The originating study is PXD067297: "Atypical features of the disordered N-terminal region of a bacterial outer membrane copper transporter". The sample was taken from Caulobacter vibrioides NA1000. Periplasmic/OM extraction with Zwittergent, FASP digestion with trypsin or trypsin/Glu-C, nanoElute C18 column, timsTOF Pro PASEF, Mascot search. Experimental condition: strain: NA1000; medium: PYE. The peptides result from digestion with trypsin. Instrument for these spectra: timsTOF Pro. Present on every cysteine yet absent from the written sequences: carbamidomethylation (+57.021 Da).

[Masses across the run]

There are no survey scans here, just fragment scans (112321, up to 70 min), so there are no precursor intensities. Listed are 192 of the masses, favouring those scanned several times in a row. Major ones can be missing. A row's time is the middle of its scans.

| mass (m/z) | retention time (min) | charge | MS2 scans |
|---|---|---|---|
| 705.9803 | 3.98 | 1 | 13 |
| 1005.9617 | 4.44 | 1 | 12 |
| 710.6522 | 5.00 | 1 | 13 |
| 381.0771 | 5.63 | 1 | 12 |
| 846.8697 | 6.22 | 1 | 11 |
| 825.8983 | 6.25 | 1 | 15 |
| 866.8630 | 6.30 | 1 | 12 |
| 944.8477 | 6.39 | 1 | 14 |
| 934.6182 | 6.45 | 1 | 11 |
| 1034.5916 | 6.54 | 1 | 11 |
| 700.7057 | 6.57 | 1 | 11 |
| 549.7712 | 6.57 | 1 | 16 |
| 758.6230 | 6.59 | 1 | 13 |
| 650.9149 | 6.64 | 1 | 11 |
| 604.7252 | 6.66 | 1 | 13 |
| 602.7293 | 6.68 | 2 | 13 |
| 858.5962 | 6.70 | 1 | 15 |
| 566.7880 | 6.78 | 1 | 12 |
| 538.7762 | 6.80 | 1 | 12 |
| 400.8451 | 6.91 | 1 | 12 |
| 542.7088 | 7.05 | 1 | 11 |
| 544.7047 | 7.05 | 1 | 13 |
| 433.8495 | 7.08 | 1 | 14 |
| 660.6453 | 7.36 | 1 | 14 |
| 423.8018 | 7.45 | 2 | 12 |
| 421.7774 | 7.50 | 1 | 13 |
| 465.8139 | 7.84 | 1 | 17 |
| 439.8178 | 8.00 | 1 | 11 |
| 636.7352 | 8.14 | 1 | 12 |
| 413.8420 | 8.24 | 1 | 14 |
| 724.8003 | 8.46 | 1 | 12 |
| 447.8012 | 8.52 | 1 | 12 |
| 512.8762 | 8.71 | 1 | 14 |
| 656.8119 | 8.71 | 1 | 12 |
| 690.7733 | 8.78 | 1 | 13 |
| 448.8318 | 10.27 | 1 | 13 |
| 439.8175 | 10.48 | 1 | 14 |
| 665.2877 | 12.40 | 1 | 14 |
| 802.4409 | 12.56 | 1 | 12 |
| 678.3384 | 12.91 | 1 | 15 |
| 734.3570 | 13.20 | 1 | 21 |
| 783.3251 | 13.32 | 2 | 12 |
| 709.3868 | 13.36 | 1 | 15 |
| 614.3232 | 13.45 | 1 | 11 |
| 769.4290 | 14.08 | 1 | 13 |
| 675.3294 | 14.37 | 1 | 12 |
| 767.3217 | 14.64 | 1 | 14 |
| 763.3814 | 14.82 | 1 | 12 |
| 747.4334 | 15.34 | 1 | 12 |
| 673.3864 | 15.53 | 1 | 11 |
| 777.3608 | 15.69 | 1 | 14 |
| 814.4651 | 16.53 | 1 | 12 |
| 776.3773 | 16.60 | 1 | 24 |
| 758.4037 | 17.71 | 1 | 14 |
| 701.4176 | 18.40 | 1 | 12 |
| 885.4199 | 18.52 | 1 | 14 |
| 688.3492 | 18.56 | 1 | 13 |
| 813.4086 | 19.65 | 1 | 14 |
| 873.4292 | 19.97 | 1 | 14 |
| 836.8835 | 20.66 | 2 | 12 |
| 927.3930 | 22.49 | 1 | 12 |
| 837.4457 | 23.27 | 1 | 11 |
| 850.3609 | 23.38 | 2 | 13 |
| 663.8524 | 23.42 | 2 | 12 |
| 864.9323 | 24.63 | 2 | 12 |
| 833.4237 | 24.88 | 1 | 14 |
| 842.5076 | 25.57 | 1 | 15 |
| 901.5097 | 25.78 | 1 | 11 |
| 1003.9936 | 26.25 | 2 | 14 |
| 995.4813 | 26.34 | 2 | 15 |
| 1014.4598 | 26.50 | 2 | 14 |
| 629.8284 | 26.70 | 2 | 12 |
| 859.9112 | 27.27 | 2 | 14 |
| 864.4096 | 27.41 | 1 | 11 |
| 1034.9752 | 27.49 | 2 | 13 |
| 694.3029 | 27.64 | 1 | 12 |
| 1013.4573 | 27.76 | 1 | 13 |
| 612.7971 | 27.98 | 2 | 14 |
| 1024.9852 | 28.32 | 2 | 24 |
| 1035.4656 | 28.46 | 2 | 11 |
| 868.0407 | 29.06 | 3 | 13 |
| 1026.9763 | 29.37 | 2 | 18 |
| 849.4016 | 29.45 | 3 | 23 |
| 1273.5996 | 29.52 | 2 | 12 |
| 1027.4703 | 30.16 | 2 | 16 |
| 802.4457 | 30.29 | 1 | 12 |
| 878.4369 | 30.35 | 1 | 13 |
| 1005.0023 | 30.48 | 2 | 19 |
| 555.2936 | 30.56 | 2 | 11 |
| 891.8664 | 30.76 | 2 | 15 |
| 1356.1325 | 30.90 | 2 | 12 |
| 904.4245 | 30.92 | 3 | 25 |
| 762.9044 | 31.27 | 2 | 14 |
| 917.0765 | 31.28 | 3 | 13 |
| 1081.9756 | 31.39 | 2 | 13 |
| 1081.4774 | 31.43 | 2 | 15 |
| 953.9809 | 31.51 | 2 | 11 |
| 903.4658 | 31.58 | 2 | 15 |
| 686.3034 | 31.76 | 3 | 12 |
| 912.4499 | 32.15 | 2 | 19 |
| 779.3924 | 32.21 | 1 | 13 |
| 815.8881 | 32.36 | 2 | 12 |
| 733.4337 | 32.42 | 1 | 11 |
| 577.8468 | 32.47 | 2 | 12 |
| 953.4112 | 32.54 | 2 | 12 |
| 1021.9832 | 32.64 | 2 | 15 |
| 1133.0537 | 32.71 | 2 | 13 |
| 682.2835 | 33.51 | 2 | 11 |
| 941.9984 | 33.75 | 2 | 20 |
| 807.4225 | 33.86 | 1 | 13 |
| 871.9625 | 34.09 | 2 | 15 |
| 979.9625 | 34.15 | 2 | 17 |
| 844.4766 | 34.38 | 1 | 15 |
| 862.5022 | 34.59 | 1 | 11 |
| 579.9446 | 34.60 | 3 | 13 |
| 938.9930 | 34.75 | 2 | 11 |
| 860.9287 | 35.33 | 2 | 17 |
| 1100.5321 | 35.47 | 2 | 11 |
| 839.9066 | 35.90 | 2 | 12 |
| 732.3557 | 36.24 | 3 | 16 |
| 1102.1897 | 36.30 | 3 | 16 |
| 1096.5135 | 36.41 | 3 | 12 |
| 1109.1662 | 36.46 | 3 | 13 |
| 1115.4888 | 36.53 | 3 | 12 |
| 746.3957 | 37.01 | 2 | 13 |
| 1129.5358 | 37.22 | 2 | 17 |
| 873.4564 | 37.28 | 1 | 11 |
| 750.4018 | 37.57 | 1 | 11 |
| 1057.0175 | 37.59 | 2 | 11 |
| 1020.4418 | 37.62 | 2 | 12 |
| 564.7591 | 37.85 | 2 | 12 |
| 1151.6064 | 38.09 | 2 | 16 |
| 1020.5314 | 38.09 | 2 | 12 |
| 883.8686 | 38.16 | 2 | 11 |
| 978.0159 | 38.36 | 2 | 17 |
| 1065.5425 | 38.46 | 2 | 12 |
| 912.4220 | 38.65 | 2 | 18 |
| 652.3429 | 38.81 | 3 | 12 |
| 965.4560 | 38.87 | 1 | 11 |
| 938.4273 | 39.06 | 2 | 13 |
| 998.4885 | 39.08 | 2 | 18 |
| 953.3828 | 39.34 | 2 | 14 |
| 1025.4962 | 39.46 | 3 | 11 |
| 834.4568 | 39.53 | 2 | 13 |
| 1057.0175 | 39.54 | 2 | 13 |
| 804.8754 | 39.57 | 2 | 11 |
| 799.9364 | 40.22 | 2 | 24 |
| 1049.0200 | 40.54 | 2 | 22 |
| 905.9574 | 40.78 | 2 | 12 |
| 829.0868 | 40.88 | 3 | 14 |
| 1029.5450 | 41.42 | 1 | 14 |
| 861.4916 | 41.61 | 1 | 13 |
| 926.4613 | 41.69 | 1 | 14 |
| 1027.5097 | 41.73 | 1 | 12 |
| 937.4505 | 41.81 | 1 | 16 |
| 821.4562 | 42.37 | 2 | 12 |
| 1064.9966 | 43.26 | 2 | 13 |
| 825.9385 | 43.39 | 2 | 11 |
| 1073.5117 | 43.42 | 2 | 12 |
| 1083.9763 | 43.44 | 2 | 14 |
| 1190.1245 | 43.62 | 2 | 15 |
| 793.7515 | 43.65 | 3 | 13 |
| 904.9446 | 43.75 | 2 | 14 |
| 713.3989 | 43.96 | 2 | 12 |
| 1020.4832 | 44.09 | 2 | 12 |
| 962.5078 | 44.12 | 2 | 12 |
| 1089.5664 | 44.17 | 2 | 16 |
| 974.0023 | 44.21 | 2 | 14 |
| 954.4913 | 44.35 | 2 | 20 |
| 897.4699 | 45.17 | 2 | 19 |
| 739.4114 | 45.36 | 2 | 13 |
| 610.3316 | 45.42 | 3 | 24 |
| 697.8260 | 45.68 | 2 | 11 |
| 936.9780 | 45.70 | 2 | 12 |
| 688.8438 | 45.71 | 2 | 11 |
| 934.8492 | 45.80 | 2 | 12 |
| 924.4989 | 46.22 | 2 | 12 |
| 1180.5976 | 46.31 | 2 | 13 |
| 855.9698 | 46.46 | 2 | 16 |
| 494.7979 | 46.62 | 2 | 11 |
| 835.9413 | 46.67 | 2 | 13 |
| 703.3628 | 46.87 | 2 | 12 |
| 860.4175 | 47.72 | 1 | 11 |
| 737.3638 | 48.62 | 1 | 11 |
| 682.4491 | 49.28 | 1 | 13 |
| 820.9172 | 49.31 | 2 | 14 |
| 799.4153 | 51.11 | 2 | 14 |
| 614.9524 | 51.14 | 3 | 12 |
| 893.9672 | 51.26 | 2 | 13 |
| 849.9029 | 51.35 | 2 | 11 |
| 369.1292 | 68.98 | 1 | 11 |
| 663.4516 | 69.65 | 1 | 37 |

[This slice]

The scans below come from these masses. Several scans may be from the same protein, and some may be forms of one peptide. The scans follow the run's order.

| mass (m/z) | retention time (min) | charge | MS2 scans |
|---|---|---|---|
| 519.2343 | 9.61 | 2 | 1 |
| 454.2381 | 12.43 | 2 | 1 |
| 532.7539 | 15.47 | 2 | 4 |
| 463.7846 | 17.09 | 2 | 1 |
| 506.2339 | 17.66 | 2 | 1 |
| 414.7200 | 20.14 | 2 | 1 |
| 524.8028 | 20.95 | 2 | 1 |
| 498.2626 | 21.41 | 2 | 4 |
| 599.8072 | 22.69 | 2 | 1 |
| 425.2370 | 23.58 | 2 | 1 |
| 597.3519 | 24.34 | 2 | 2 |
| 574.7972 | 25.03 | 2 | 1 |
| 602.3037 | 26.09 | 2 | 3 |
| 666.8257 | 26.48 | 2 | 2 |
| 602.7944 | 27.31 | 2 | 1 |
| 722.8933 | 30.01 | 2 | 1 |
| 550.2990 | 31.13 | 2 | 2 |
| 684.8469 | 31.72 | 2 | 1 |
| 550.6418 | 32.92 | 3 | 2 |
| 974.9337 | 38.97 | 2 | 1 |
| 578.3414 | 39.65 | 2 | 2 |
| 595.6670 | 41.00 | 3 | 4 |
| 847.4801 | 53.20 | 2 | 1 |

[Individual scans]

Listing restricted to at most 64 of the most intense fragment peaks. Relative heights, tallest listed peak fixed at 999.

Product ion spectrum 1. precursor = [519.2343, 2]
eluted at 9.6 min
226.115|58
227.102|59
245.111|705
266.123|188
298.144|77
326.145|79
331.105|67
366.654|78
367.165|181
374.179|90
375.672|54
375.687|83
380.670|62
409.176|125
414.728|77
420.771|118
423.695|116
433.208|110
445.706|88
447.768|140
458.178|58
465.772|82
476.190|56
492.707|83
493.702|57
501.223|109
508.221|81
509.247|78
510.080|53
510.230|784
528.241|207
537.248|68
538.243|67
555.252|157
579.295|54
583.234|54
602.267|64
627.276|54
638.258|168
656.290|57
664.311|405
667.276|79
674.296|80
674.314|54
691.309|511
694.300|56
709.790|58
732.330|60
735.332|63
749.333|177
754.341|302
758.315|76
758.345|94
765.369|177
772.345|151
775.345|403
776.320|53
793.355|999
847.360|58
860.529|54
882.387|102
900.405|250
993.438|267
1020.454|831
ID: HQTTSHTPE 99%
Peak assignments: y2 at 245.111, y7 at 772.345, y8 at 900.405, b2 at 266.123, b3 at 367.165, b5 at 555.252, b7 at 793.355, b8^2 at 445.706, y2-18 at 227.102, y7-18 at 754.341, y8-18 at 882.387, b5-18 at 537.248, b6-18 at 674.296, b7-18 at 775.345, b7-17 at 776.320, prec-18^2 at 510.230, TSH internal at 326.145

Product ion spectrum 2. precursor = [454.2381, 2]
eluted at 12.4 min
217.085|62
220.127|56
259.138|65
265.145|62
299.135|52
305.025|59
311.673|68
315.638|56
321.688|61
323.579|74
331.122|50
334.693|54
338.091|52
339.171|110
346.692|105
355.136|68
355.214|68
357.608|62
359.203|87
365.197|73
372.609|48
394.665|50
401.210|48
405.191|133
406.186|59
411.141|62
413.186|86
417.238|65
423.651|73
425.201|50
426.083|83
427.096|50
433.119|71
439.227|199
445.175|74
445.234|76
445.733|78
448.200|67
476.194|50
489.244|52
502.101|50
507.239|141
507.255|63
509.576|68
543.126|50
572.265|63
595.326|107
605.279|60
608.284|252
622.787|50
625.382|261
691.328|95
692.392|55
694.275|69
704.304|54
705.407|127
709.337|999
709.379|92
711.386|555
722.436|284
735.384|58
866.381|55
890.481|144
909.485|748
ID: VVTTDASSK 75%; or something unlisted 25%
Peak assignments: y5 at 507.239, y6 at 608.284, y7 at 709.337, y7-18 at 691.328, prec-18^2 at 445.234, prec-17^2 at 445.733

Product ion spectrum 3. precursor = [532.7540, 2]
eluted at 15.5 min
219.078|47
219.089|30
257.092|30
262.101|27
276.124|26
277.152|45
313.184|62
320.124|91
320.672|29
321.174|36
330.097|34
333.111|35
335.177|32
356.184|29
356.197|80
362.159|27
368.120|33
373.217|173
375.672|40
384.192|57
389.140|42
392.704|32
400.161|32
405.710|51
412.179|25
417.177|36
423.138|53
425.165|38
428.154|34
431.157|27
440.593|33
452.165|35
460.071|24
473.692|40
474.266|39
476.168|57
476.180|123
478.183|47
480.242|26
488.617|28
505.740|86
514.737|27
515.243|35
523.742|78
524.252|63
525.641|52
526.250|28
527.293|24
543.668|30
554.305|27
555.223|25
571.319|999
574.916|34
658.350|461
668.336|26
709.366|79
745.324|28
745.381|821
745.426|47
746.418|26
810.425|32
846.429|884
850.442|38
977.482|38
ID: SMTSSPTPTR 99%
Peak assignments: y3 at 373.217, y4 at 474.266, y5 at 571.319, y6 at 658.350, y7 at 745.381, y8 at 846.429, b2 at 219.078, b3 at 320.124, y6-18^2 at 320.672, b5-18 at 476.180

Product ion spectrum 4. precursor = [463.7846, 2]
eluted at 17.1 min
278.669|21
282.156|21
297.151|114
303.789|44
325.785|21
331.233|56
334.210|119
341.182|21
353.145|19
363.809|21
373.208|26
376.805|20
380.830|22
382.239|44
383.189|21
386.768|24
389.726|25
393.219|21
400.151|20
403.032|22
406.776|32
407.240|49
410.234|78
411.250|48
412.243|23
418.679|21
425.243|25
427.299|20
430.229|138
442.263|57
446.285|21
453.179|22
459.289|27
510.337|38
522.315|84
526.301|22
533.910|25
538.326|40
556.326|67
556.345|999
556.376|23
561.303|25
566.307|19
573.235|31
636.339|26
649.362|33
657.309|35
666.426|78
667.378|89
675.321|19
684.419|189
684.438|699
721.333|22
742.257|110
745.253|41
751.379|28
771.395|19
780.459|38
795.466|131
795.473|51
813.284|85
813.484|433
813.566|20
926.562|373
ID: IEKPQALK 99%
Peak assignments: y3 at 331.233, y4 at 459.289, y5 at 556.345, y6 at 684.438, y7 at 813.484, y7^2 at 407.240, b6 at 667.378, b7 at 780.459, y4-17 at 442.263, y6-17^2 at 334.210, y7-18 at 795.473, b6-18 at 649.362, prec at 926.562

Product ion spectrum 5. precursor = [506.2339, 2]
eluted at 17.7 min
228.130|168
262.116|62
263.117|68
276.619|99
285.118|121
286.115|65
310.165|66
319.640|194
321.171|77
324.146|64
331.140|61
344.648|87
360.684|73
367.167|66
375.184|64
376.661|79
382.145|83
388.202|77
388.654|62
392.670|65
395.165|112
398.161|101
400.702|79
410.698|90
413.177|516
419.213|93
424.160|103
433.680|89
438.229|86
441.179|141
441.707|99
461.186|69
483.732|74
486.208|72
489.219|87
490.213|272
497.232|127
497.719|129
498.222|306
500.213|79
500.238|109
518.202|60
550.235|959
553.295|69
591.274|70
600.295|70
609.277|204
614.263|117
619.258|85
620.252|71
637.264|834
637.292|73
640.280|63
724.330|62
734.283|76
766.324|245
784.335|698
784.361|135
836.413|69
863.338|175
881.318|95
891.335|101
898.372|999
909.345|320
ID: LNFSHGAHE 99%
Peak assignments: y2 at 285.118, y4 at 413.177, y5 at 550.235, y6 at 637.264, y7 at 784.335, y7^2 at 392.670, y8 at 898.372, b2 at 228.130, y4-18 at 395.165, y6-18 at 619.258, y7-18 at 766.324, y8-17^2 at 441.179, prec-18^2 at 497.232, prec-17^2 at 497.719, NF internal at 262.116, NFSH internal at 486.208

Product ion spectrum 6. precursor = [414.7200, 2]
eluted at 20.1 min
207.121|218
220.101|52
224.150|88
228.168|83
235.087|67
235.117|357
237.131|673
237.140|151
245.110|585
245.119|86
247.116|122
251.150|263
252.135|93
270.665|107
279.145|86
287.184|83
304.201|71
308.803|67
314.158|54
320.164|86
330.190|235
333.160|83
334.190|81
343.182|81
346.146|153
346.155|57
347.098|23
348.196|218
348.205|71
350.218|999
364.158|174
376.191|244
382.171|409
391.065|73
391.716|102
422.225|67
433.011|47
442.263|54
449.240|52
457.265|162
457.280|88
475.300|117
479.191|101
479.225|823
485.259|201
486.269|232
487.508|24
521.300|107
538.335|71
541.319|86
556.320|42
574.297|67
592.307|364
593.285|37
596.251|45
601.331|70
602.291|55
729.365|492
ID: VHLPHPE 95%
Peak assignments: y2 at 245.110, y3 at 382.171, y4 at 479.225, y5 at 592.307, y6 at 729.365, b2 at 237.131, b3 at 350.218, y3-18 at 364.158, y5-18 at 574.297, PH-28 internal at 207.121, PH internal at 235.117, HL internal at 251.150, HLPH internal at 485.259

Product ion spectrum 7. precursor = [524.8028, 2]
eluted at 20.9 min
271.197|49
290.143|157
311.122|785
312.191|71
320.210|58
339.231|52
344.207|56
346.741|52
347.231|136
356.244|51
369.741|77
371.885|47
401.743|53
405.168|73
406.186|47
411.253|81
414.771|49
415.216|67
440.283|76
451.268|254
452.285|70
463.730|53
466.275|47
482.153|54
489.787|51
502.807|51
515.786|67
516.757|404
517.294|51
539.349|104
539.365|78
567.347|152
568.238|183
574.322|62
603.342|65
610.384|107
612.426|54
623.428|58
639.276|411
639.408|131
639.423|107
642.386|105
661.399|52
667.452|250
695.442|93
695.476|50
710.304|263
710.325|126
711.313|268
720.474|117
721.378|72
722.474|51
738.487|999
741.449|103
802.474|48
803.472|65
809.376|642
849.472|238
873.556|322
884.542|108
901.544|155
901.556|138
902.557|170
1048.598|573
ID: AKKPTLVYE 95%
Peak assignments: y2 at 311.122, y6 at 721.378, y7 at 849.472, b6 at 639.423, b6^2 at 320.210, b7 at 738.487, b7^2 at 369.741, b8 at 901.556, b7-18 at 720.474, a8 at 873.556, prec at 1048.598, PTL internal at 312.191, PTLVY internal at 574.322

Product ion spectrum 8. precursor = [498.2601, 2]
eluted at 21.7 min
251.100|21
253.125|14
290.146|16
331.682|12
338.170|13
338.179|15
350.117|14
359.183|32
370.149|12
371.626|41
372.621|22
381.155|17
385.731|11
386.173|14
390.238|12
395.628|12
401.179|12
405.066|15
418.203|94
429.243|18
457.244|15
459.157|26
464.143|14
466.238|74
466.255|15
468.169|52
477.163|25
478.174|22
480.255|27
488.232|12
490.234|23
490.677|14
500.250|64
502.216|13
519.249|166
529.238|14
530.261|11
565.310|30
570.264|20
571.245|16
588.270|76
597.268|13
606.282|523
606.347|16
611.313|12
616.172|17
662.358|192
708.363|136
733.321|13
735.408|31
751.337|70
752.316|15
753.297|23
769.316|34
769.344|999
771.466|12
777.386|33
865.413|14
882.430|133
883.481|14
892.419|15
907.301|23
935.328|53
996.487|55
ID: LLYSTGADR 99%
Peak assignments: y2 at 290.146, y4 at 418.203, y5 at 519.249, y6 at 606.282, y7 at 769.344, y8 at 882.430, b3 at 390.238, y4-17 at 401.179, y6-18 at 588.270, y7-18 at 751.337, y7-17 at 752.316, y8-17 at 865.413, YS internal at 251.100

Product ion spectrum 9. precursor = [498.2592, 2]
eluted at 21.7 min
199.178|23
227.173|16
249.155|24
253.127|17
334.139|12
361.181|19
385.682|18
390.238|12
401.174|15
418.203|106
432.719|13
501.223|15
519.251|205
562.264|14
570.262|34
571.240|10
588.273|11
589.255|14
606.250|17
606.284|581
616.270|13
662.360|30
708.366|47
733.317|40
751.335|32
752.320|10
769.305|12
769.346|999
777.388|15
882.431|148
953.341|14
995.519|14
The same precursor as scan 8 and at about the same time. Shared peaks include that scan's b3, y4, y5, y6, y7 and y8.
ID: LLYSTGADR 99%
Peak assignments: y3 at 361.181, y4 at 418.203, y5 at 519.251, y6 at 606.284, y7 at 769.346, y8 at 882.431, b2 at 227.173, b3 at 390.238, y4-17 at 401.174, y6-18 at 588.273, y6-17 at 589.255, y7-18 at 751.335, y7-17 at 752.320, a2 at 199.178, prec at 995.519

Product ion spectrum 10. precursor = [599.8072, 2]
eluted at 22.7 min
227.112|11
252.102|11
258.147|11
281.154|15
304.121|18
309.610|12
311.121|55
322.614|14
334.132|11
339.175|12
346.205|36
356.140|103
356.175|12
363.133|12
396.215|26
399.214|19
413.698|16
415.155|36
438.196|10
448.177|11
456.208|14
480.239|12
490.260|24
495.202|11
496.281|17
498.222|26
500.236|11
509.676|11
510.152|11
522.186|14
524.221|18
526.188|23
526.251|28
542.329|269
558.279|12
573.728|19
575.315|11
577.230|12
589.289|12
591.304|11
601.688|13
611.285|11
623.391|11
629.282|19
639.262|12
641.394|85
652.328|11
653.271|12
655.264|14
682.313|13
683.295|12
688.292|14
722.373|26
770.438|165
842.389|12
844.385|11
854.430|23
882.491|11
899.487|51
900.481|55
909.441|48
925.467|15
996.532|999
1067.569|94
ID: MAPEEVPVAQK 99%
Peak assignments: y3 at 346.205, y5 at 542.329, y6 at 641.394, y7 at 770.438, y8 at 899.487, y9 at 996.532, y10 at 1067.569, y2-17 at 258.147, y9-17^2 at 490.260

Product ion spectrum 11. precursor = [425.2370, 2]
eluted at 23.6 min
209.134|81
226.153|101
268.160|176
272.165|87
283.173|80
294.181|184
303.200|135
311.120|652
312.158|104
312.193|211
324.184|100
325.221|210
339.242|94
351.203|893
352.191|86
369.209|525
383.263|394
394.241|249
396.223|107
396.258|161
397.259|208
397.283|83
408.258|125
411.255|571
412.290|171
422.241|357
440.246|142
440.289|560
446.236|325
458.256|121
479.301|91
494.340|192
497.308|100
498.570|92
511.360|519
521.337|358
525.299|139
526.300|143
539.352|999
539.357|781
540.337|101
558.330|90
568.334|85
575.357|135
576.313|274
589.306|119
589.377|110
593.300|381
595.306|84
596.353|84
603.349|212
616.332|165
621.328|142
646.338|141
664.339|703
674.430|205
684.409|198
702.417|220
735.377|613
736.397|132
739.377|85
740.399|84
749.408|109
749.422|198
Relative to scan 7, the neutral mass is about 199.13 Da lighter. Shared peaks include that scan's y2. Shifted by that mass: scan 7's b6 to 440.289 (b4 here), b7 to 539.357 (b5 here), b8 to 702.417 (b6 here).
ID: KPTLVYE 85%; or something unlisted 15%
Peak assignments: y2 at 311.120, b2 at 226.153, b4 at 440.289, b5 at 539.357, b6 at 702.417, b5-18 at 521.337, b6-18 at 684.409, a4 at 412.290, a5 at 511.360

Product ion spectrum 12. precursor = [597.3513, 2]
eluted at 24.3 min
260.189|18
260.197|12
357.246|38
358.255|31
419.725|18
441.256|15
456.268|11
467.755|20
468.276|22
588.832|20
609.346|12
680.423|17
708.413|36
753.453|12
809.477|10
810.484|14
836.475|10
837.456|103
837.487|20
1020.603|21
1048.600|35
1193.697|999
ID: NGLRPAVEPLK 99%
Peak assignments: y2 at 260.197, y3 at 357.246, y7 at 753.453, b4 at 441.256, b6 at 609.346, b7 at 708.413, b8 at 837.456, b9^2 at 467.755, y4-18 at 468.276, a7 at 680.423, prec at 1193.697

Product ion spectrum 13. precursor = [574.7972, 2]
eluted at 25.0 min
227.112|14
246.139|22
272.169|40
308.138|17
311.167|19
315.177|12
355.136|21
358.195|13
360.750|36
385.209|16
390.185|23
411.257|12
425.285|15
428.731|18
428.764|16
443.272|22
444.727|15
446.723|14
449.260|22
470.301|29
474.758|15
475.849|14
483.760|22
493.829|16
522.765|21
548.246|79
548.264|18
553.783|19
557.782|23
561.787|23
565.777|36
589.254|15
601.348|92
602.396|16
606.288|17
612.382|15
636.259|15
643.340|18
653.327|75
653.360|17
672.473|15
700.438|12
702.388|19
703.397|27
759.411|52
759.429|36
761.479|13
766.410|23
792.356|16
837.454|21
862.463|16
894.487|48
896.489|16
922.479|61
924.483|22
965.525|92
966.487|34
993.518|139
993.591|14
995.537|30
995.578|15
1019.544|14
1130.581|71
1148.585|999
ID: RSILMTGYAH 99%
Peak assignments: y2 at 227.112, y5 at 548.246, y7 at 792.356, b4 at 470.301, b5 at 601.348, b6 at 702.388, b7 at 759.411, b8 at 922.479, b9 at 993.518, prec-18^2 at 565.777, prec at 1148.585

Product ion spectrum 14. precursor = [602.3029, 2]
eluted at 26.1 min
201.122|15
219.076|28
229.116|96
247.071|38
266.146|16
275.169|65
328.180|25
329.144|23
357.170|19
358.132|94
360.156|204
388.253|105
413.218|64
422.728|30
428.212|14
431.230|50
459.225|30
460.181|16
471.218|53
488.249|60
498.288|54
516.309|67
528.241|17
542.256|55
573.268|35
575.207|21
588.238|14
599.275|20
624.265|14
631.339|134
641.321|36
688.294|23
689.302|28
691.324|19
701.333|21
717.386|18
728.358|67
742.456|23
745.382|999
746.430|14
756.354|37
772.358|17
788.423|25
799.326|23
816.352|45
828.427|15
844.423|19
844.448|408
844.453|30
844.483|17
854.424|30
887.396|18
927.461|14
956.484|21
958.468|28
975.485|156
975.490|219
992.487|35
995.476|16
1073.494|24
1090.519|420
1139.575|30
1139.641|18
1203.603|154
ID: IDMVNDQLAGK 99%
Peak assignments: y3 at 275.169, y4 at 388.253, y5 at 516.309, y6 at 631.339, y7 at 745.382, y8 at 844.453, y8^2 at 422.728, y9 at 975.490, y9^2 at 488.249, y10 at 1090.519, b2 at 229.116, b3 at 360.156, b4 at 459.225, b5 at 573.268, b6 at 688.294, b7 at 816.352, y7-17 at 728.358, y9-17 at 958.468, y10-17 at 1073.494, b7-17 at 799.326, a2 at 201.122, a4 at 431.230, prec at 1203.603, VND internal at 329.144, NDQ internal at 358.132, DQLA internal at 428.212, DMVN internal at 460.181, NDQL internal at 471.218

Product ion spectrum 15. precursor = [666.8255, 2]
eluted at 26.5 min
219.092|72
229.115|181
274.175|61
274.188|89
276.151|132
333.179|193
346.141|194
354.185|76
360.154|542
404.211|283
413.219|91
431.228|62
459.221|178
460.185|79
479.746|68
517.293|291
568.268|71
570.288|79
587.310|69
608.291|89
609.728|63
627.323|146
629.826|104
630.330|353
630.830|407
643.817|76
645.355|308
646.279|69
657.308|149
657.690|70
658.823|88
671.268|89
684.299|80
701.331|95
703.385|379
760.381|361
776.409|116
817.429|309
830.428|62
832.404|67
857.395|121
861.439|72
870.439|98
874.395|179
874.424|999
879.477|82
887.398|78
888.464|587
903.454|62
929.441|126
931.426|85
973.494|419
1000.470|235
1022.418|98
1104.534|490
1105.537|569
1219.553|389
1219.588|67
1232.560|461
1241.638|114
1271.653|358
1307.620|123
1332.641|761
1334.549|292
Relative to scan 14, this peptide measures about 129.05 Da heavier. Shared peaks include that scan's b2, b3 and b4. Moved by the same mass: scan 14's y3 to 404.211 (y4 here), y4 to 517.293 (y5 here), y5 to 645.355 (y6 here), y6 to 760.381 (y7 here), y7 to 874.424 (y8 here).
ID: IDMVNDQLAGKE 99%
Peak assignments: y2 at 276.151, y3 at 333.179, y4 at 404.211, y5 at 517.293, y6 at 645.355, y7 at 760.381, y8 at 874.424, y9 at 973.494, y10 at 1104.534, y11 at 1219.553, b2 at 229.115, b3 at 360.154, b4 at 459.221, b8 at 929.441, b9 at 1000.470, y8-17 at 857.395, b6-17 at 671.268, a4 at 431.228, prec at 1332.641, DMV internal at 346.141, DMVN internal at 460.185, y10 M+1 at 1105.537

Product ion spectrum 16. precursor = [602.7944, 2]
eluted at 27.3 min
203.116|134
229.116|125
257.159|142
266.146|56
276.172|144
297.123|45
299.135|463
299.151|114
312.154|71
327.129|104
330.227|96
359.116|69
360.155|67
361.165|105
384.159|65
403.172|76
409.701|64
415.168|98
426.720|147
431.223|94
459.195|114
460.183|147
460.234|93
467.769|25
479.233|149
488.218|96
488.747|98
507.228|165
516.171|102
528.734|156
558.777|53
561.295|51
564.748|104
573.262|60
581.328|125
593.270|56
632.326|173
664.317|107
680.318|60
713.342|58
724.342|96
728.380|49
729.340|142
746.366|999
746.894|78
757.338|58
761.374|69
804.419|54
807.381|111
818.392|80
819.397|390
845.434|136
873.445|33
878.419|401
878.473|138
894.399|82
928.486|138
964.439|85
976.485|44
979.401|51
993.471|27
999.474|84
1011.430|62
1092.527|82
ID: IDMVNDQ[+0.9840]LAGK 45%; or something unlisted 55%
Peak assignments: y6 at 632.326, y7 at 746.366, y8 at 845.434, y9 at 976.485, y9^2 at 488.747, b2 at 229.116, b3 at 360.155, b5 at 573.262, y3-18 at 257.159, y7-17 at 729.340, NDQ[+0.9840] internal at 359.116, DMVN internal at 460.183

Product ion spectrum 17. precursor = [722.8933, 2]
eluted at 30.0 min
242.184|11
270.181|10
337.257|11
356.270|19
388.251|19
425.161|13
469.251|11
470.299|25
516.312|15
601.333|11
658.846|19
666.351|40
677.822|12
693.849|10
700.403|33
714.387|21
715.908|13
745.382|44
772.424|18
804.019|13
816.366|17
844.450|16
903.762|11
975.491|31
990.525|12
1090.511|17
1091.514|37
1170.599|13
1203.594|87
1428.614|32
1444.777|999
Against scan 14, the neutral mass is about 241.18 Da heavier. Shared peaks include scan 14's y4, y5, y7, y8, y9 and y10. Shifted by that mass: that scan's b2 to 470.299 (b4 here), b3 to 601.333 (b5 here), b4 to 700.403 (b6 here).
ID: LKIDMVNDQLAGK 99%
Peak assignments: y4 at 388.251, y5 at 516.312, y7 at 745.382, y8 at 844.450, y9 at 975.491, y10 at 1090.511, y11 at 1203.594, y12^2 at 666.351, b2 at 242.184, b4 at 470.299, b5 at 601.333, b6 at 700.403, b10 at 1170.599, b3-18 at 337.257, prec-17^2 at 714.387, prec at 1444.777

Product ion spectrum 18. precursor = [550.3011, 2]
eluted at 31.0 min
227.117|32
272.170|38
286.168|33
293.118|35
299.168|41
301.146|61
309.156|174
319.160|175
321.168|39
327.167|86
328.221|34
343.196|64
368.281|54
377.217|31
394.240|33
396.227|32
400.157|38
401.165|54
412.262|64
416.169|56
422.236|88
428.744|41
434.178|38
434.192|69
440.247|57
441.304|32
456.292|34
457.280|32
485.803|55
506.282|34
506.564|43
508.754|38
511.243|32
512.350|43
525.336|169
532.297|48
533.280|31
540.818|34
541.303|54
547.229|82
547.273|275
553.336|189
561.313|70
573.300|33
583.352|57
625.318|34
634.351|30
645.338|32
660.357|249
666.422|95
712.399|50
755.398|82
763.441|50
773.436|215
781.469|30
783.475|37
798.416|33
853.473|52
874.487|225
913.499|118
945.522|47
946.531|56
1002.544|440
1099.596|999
ID: PGATLLLDDGK 99%
Peak assignments: y3 at 319.160, y4 at 434.192, y5 at 547.273, y6 at 660.357, y7 at 773.436, y8 at 874.487, y9 at 945.522, y10 at 1002.544, b4 at 327.167, b5 at 440.247, b6 at 553.336, b7 at 666.422, y3-18 at 301.146, y8-18^2 at 428.744, b4-18 at 309.156, b5-18 at 422.236, b8-18 at 763.441, a6 at 525.336, prec-18^2 at 541.303, prec at 1099.596, TLL internal at 328.221, GATL internal at 343.196, LDDG internal at 401.165, TLLL internal at 441.304, y9 M+1 at 946.531

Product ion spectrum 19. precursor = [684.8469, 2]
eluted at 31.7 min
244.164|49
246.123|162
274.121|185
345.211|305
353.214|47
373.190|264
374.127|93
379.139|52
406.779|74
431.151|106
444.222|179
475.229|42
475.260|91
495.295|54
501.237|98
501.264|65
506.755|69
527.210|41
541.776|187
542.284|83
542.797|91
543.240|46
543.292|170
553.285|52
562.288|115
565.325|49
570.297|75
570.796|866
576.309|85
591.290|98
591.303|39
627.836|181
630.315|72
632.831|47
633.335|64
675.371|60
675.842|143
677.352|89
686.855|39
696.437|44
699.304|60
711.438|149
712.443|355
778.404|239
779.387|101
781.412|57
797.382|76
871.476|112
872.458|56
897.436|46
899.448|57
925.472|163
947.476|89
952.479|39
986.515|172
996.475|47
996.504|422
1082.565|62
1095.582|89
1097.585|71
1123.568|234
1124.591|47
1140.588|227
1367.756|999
ID: CLVAFTTTGATAR 99%
Peak assignments: y5 at 475.260, y6 at 576.309, y7 at 677.352, y8 at 778.404, y9 at 925.472, y10 at 996.504, y11 at 1095.582, b2 at 274.121, b3 at 373.190, b4 at 444.222, b5 at 591.290, a2 at 246.123, prec-18^2 at 675.842

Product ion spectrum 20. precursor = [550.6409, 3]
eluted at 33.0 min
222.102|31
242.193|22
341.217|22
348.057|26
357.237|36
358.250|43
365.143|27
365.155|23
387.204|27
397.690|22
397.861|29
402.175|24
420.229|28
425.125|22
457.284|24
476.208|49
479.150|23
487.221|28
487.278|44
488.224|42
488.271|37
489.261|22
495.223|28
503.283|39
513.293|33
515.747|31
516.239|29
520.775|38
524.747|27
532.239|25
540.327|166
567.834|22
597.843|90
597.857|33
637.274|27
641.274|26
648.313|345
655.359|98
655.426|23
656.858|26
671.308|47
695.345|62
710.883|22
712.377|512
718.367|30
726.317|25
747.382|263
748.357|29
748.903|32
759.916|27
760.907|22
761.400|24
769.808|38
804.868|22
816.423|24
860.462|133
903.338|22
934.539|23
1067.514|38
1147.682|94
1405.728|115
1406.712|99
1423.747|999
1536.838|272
ID: LLNDN[+0.9840]GLRPAVEPLK 60%; or something unlisted 40%
Peak assignments: y10^2 at 540.327, y11^2 at 597.843, y12^2 at 655.359, y13 at 1423.747, y13^2 at 712.377, y14 at 1536.838, b3 at 341.217, y13-18 at 1405.728, y13-17 at 1406.712, y14-18^2 at 759.916

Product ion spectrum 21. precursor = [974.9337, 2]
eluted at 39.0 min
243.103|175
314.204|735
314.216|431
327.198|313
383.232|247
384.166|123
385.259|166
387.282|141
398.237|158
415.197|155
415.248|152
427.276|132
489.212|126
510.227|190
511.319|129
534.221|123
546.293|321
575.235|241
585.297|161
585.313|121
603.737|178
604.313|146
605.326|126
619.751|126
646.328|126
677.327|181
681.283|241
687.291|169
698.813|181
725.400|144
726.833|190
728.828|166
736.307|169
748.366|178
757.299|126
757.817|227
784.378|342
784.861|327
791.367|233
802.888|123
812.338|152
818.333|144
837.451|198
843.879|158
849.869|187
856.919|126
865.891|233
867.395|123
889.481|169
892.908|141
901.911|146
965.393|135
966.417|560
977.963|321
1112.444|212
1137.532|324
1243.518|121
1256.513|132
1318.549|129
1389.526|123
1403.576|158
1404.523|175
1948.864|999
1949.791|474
ID: SILMTGYAHYMGNQYAE 55%; or something unlisted 45%
Peak assignments: y4 at 510.227, y6 at 681.283, y7 at 812.338, y9 at 1112.444, y12 at 1403.576, y14^2 at 818.333, b3 at 314.204, b5 at 546.293, b10 at 1137.532, b15^2 at 865.891, b6-18 at 585.313, b7-18 at 748.366, b16-17^2 at 892.908, prec-17^2 at 966.417, prec at 1948.864

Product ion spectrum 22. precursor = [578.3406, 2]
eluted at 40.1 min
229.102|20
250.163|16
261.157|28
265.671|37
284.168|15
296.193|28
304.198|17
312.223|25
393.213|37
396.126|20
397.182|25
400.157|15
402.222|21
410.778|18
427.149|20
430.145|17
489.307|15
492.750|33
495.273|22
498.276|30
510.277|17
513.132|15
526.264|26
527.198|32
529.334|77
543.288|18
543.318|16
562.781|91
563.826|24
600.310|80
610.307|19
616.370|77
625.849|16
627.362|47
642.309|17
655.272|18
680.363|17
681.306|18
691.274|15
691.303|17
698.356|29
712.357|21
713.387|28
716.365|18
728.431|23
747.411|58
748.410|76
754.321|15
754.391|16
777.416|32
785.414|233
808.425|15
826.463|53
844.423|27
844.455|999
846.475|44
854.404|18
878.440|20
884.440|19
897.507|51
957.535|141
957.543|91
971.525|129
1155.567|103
ID: VVIPMSPLTAK 99%
Peak assignments: y5 at 529.334, y6 at 616.370, y7 at 747.411, y8 at 844.455, y9 at 957.543, b3 at 312.223, b6 at 627.362, y8-18 at 826.463, PM internal at 229.102

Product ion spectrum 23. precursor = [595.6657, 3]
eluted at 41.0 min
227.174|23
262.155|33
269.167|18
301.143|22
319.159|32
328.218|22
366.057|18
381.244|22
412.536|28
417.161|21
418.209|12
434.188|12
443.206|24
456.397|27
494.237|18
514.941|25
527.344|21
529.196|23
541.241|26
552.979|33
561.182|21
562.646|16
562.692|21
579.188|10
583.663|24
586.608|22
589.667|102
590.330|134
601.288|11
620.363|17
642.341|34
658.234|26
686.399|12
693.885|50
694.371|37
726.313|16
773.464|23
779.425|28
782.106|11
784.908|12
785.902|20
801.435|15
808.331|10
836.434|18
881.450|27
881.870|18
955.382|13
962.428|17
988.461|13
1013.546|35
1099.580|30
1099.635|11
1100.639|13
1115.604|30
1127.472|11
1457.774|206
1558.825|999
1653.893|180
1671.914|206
ID: ILTAMRPGATLLLDDGK 80%; or something unlisted 20%
Peak assignments: y3 at 319.159, y4 at 434.188, y11 at 1099.580, y13^2 at 693.885, y14 at 1457.774, y15 at 1558.825, y16 at 1671.914, b2 at 227.174, b3 at 328.218, b6 at 686.399, y4-17 at 417.161, y6-18 at 642.341, y16-18 at 1653.893, b4-18 at 381.244, prec-18^3 at 589.667

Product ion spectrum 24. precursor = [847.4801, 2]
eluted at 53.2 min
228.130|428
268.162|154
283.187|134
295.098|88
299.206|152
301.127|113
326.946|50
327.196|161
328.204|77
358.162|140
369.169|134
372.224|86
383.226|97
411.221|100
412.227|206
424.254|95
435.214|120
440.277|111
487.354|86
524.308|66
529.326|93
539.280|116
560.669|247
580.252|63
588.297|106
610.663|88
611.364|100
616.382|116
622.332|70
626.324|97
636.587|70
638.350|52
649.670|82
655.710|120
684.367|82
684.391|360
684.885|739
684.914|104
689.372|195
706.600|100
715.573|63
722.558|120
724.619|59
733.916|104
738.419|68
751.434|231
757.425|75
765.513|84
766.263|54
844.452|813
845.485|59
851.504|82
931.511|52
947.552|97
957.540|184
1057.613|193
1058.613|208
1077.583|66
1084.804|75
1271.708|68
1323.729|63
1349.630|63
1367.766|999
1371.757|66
Relative to scan 22, the neutral mass is about 538.28 Da heavier. The peaks in common include scan 22's y5, y8 and y9.
ID: GVAVPDVVIPMSPLTAK 99%
Peak assignments: y5 at 529.326, y8 at 844.452, y9 at 957.540, y13 at 1367.766, y13^2 at 684.391, y14^2 at 733.916, b3 at 228.130, b4 at 327.196, b5 at 424.254, b6 at 539.280, b7 at 638.350, b10 at 947.552, a4 at 299.206, AVP internal at 268.162, PLTA internal at 383.226, VPDV internal at 411.221, PDVVI internal at 524.308

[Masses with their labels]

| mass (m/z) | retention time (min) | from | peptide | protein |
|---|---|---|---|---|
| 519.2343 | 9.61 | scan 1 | HQTTSHTPE | bamD |
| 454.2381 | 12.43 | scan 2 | VVTTDASSK (uncertain) | Pyruvate kinase (A0A0H3C915), if the peptide is right |
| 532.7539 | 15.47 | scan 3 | SMTSSPTPTR | Pyruvate kinase (A0A0H3C915) |
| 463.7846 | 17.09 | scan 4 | IEKPQALK | Pyruvate kinase (A0A0H3C915) |
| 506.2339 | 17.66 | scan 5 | LNFSHGAHE | Pyruvate kinase (A0A0H3C915) |
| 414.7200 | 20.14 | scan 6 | VHLPHPE | Pyruvate kinase (A0A0H3C915) |
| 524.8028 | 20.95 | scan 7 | AKKPTLVYE | bamD |
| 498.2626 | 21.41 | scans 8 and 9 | LLYSTGADR | bamD |
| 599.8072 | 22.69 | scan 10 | MAPEEVPVAQK | Pyruvate kinase (A0A0H3C915) |
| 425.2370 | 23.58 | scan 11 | KPTLVYE | bamD |
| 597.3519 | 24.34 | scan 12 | NGLRPAVEPLK | bamD |
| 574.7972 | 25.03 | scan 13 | RSILMTGYAH | bamD |
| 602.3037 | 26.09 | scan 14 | IDMVNDQLAGK | bamD |
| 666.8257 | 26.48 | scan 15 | IDMVNDQLAGKE | bamD |
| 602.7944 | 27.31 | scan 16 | IDMVNDQ[+0.9840]LAGK (only a guess) | bamD, if the peptide is right |
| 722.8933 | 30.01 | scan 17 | LKIDMVNDQLAGK | bamD |
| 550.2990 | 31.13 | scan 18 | PGATLLLDDGK | Pyruvate kinase (A0A0H3C915) |
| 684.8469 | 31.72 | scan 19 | CLVAFTTTGATAR | Pyruvate kinase (A0A0H3C915) |
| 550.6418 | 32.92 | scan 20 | LLNDN[+0.9840]GLRPAVEPLK (uncertain) | bamD, if the peptide is right |
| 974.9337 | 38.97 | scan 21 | SILMTGYAHYMGNQYAE (uncertain) | bamD, if the peptide is right |
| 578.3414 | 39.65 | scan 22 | VVIPMSPLTAK | Pyruvate kinase (A0A0H3C915) |
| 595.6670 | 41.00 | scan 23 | ILTAMRPGATLLLDDGK (uncertain) | Pyruvate kinase (A0A0H3C915), if the peptide is right |
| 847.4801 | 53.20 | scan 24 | GVAVPDVVIPMSPLTAK | Pyruvate kinase (A0A0H3C915) |

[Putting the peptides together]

- Scans 1, 7, 8, 9, 11, 12, 13, 14, 15 and 17: 9 peptides of Outer membrane protein assembly factor BamD (bamD, Q9A6U9). These scans cover residues 29-37, 43-51, 79-88, 164-177, 204-212 and 257-267 of its 305 residues. Scans 16, 20 and 21 may belong here too.
- Scans 3, 4, 5, 6, 10, 18, 19, 22 and 24: 9 peptides of Pyruvate kinase (CCNA_02130, A0A0H3C915). These scans cover residues 36-44, 107-113, 120-130, 158-174, 218-225, 248-258, 280-289 and 371-383 of its 476 residues. Scans 2 and 23 may belong here too.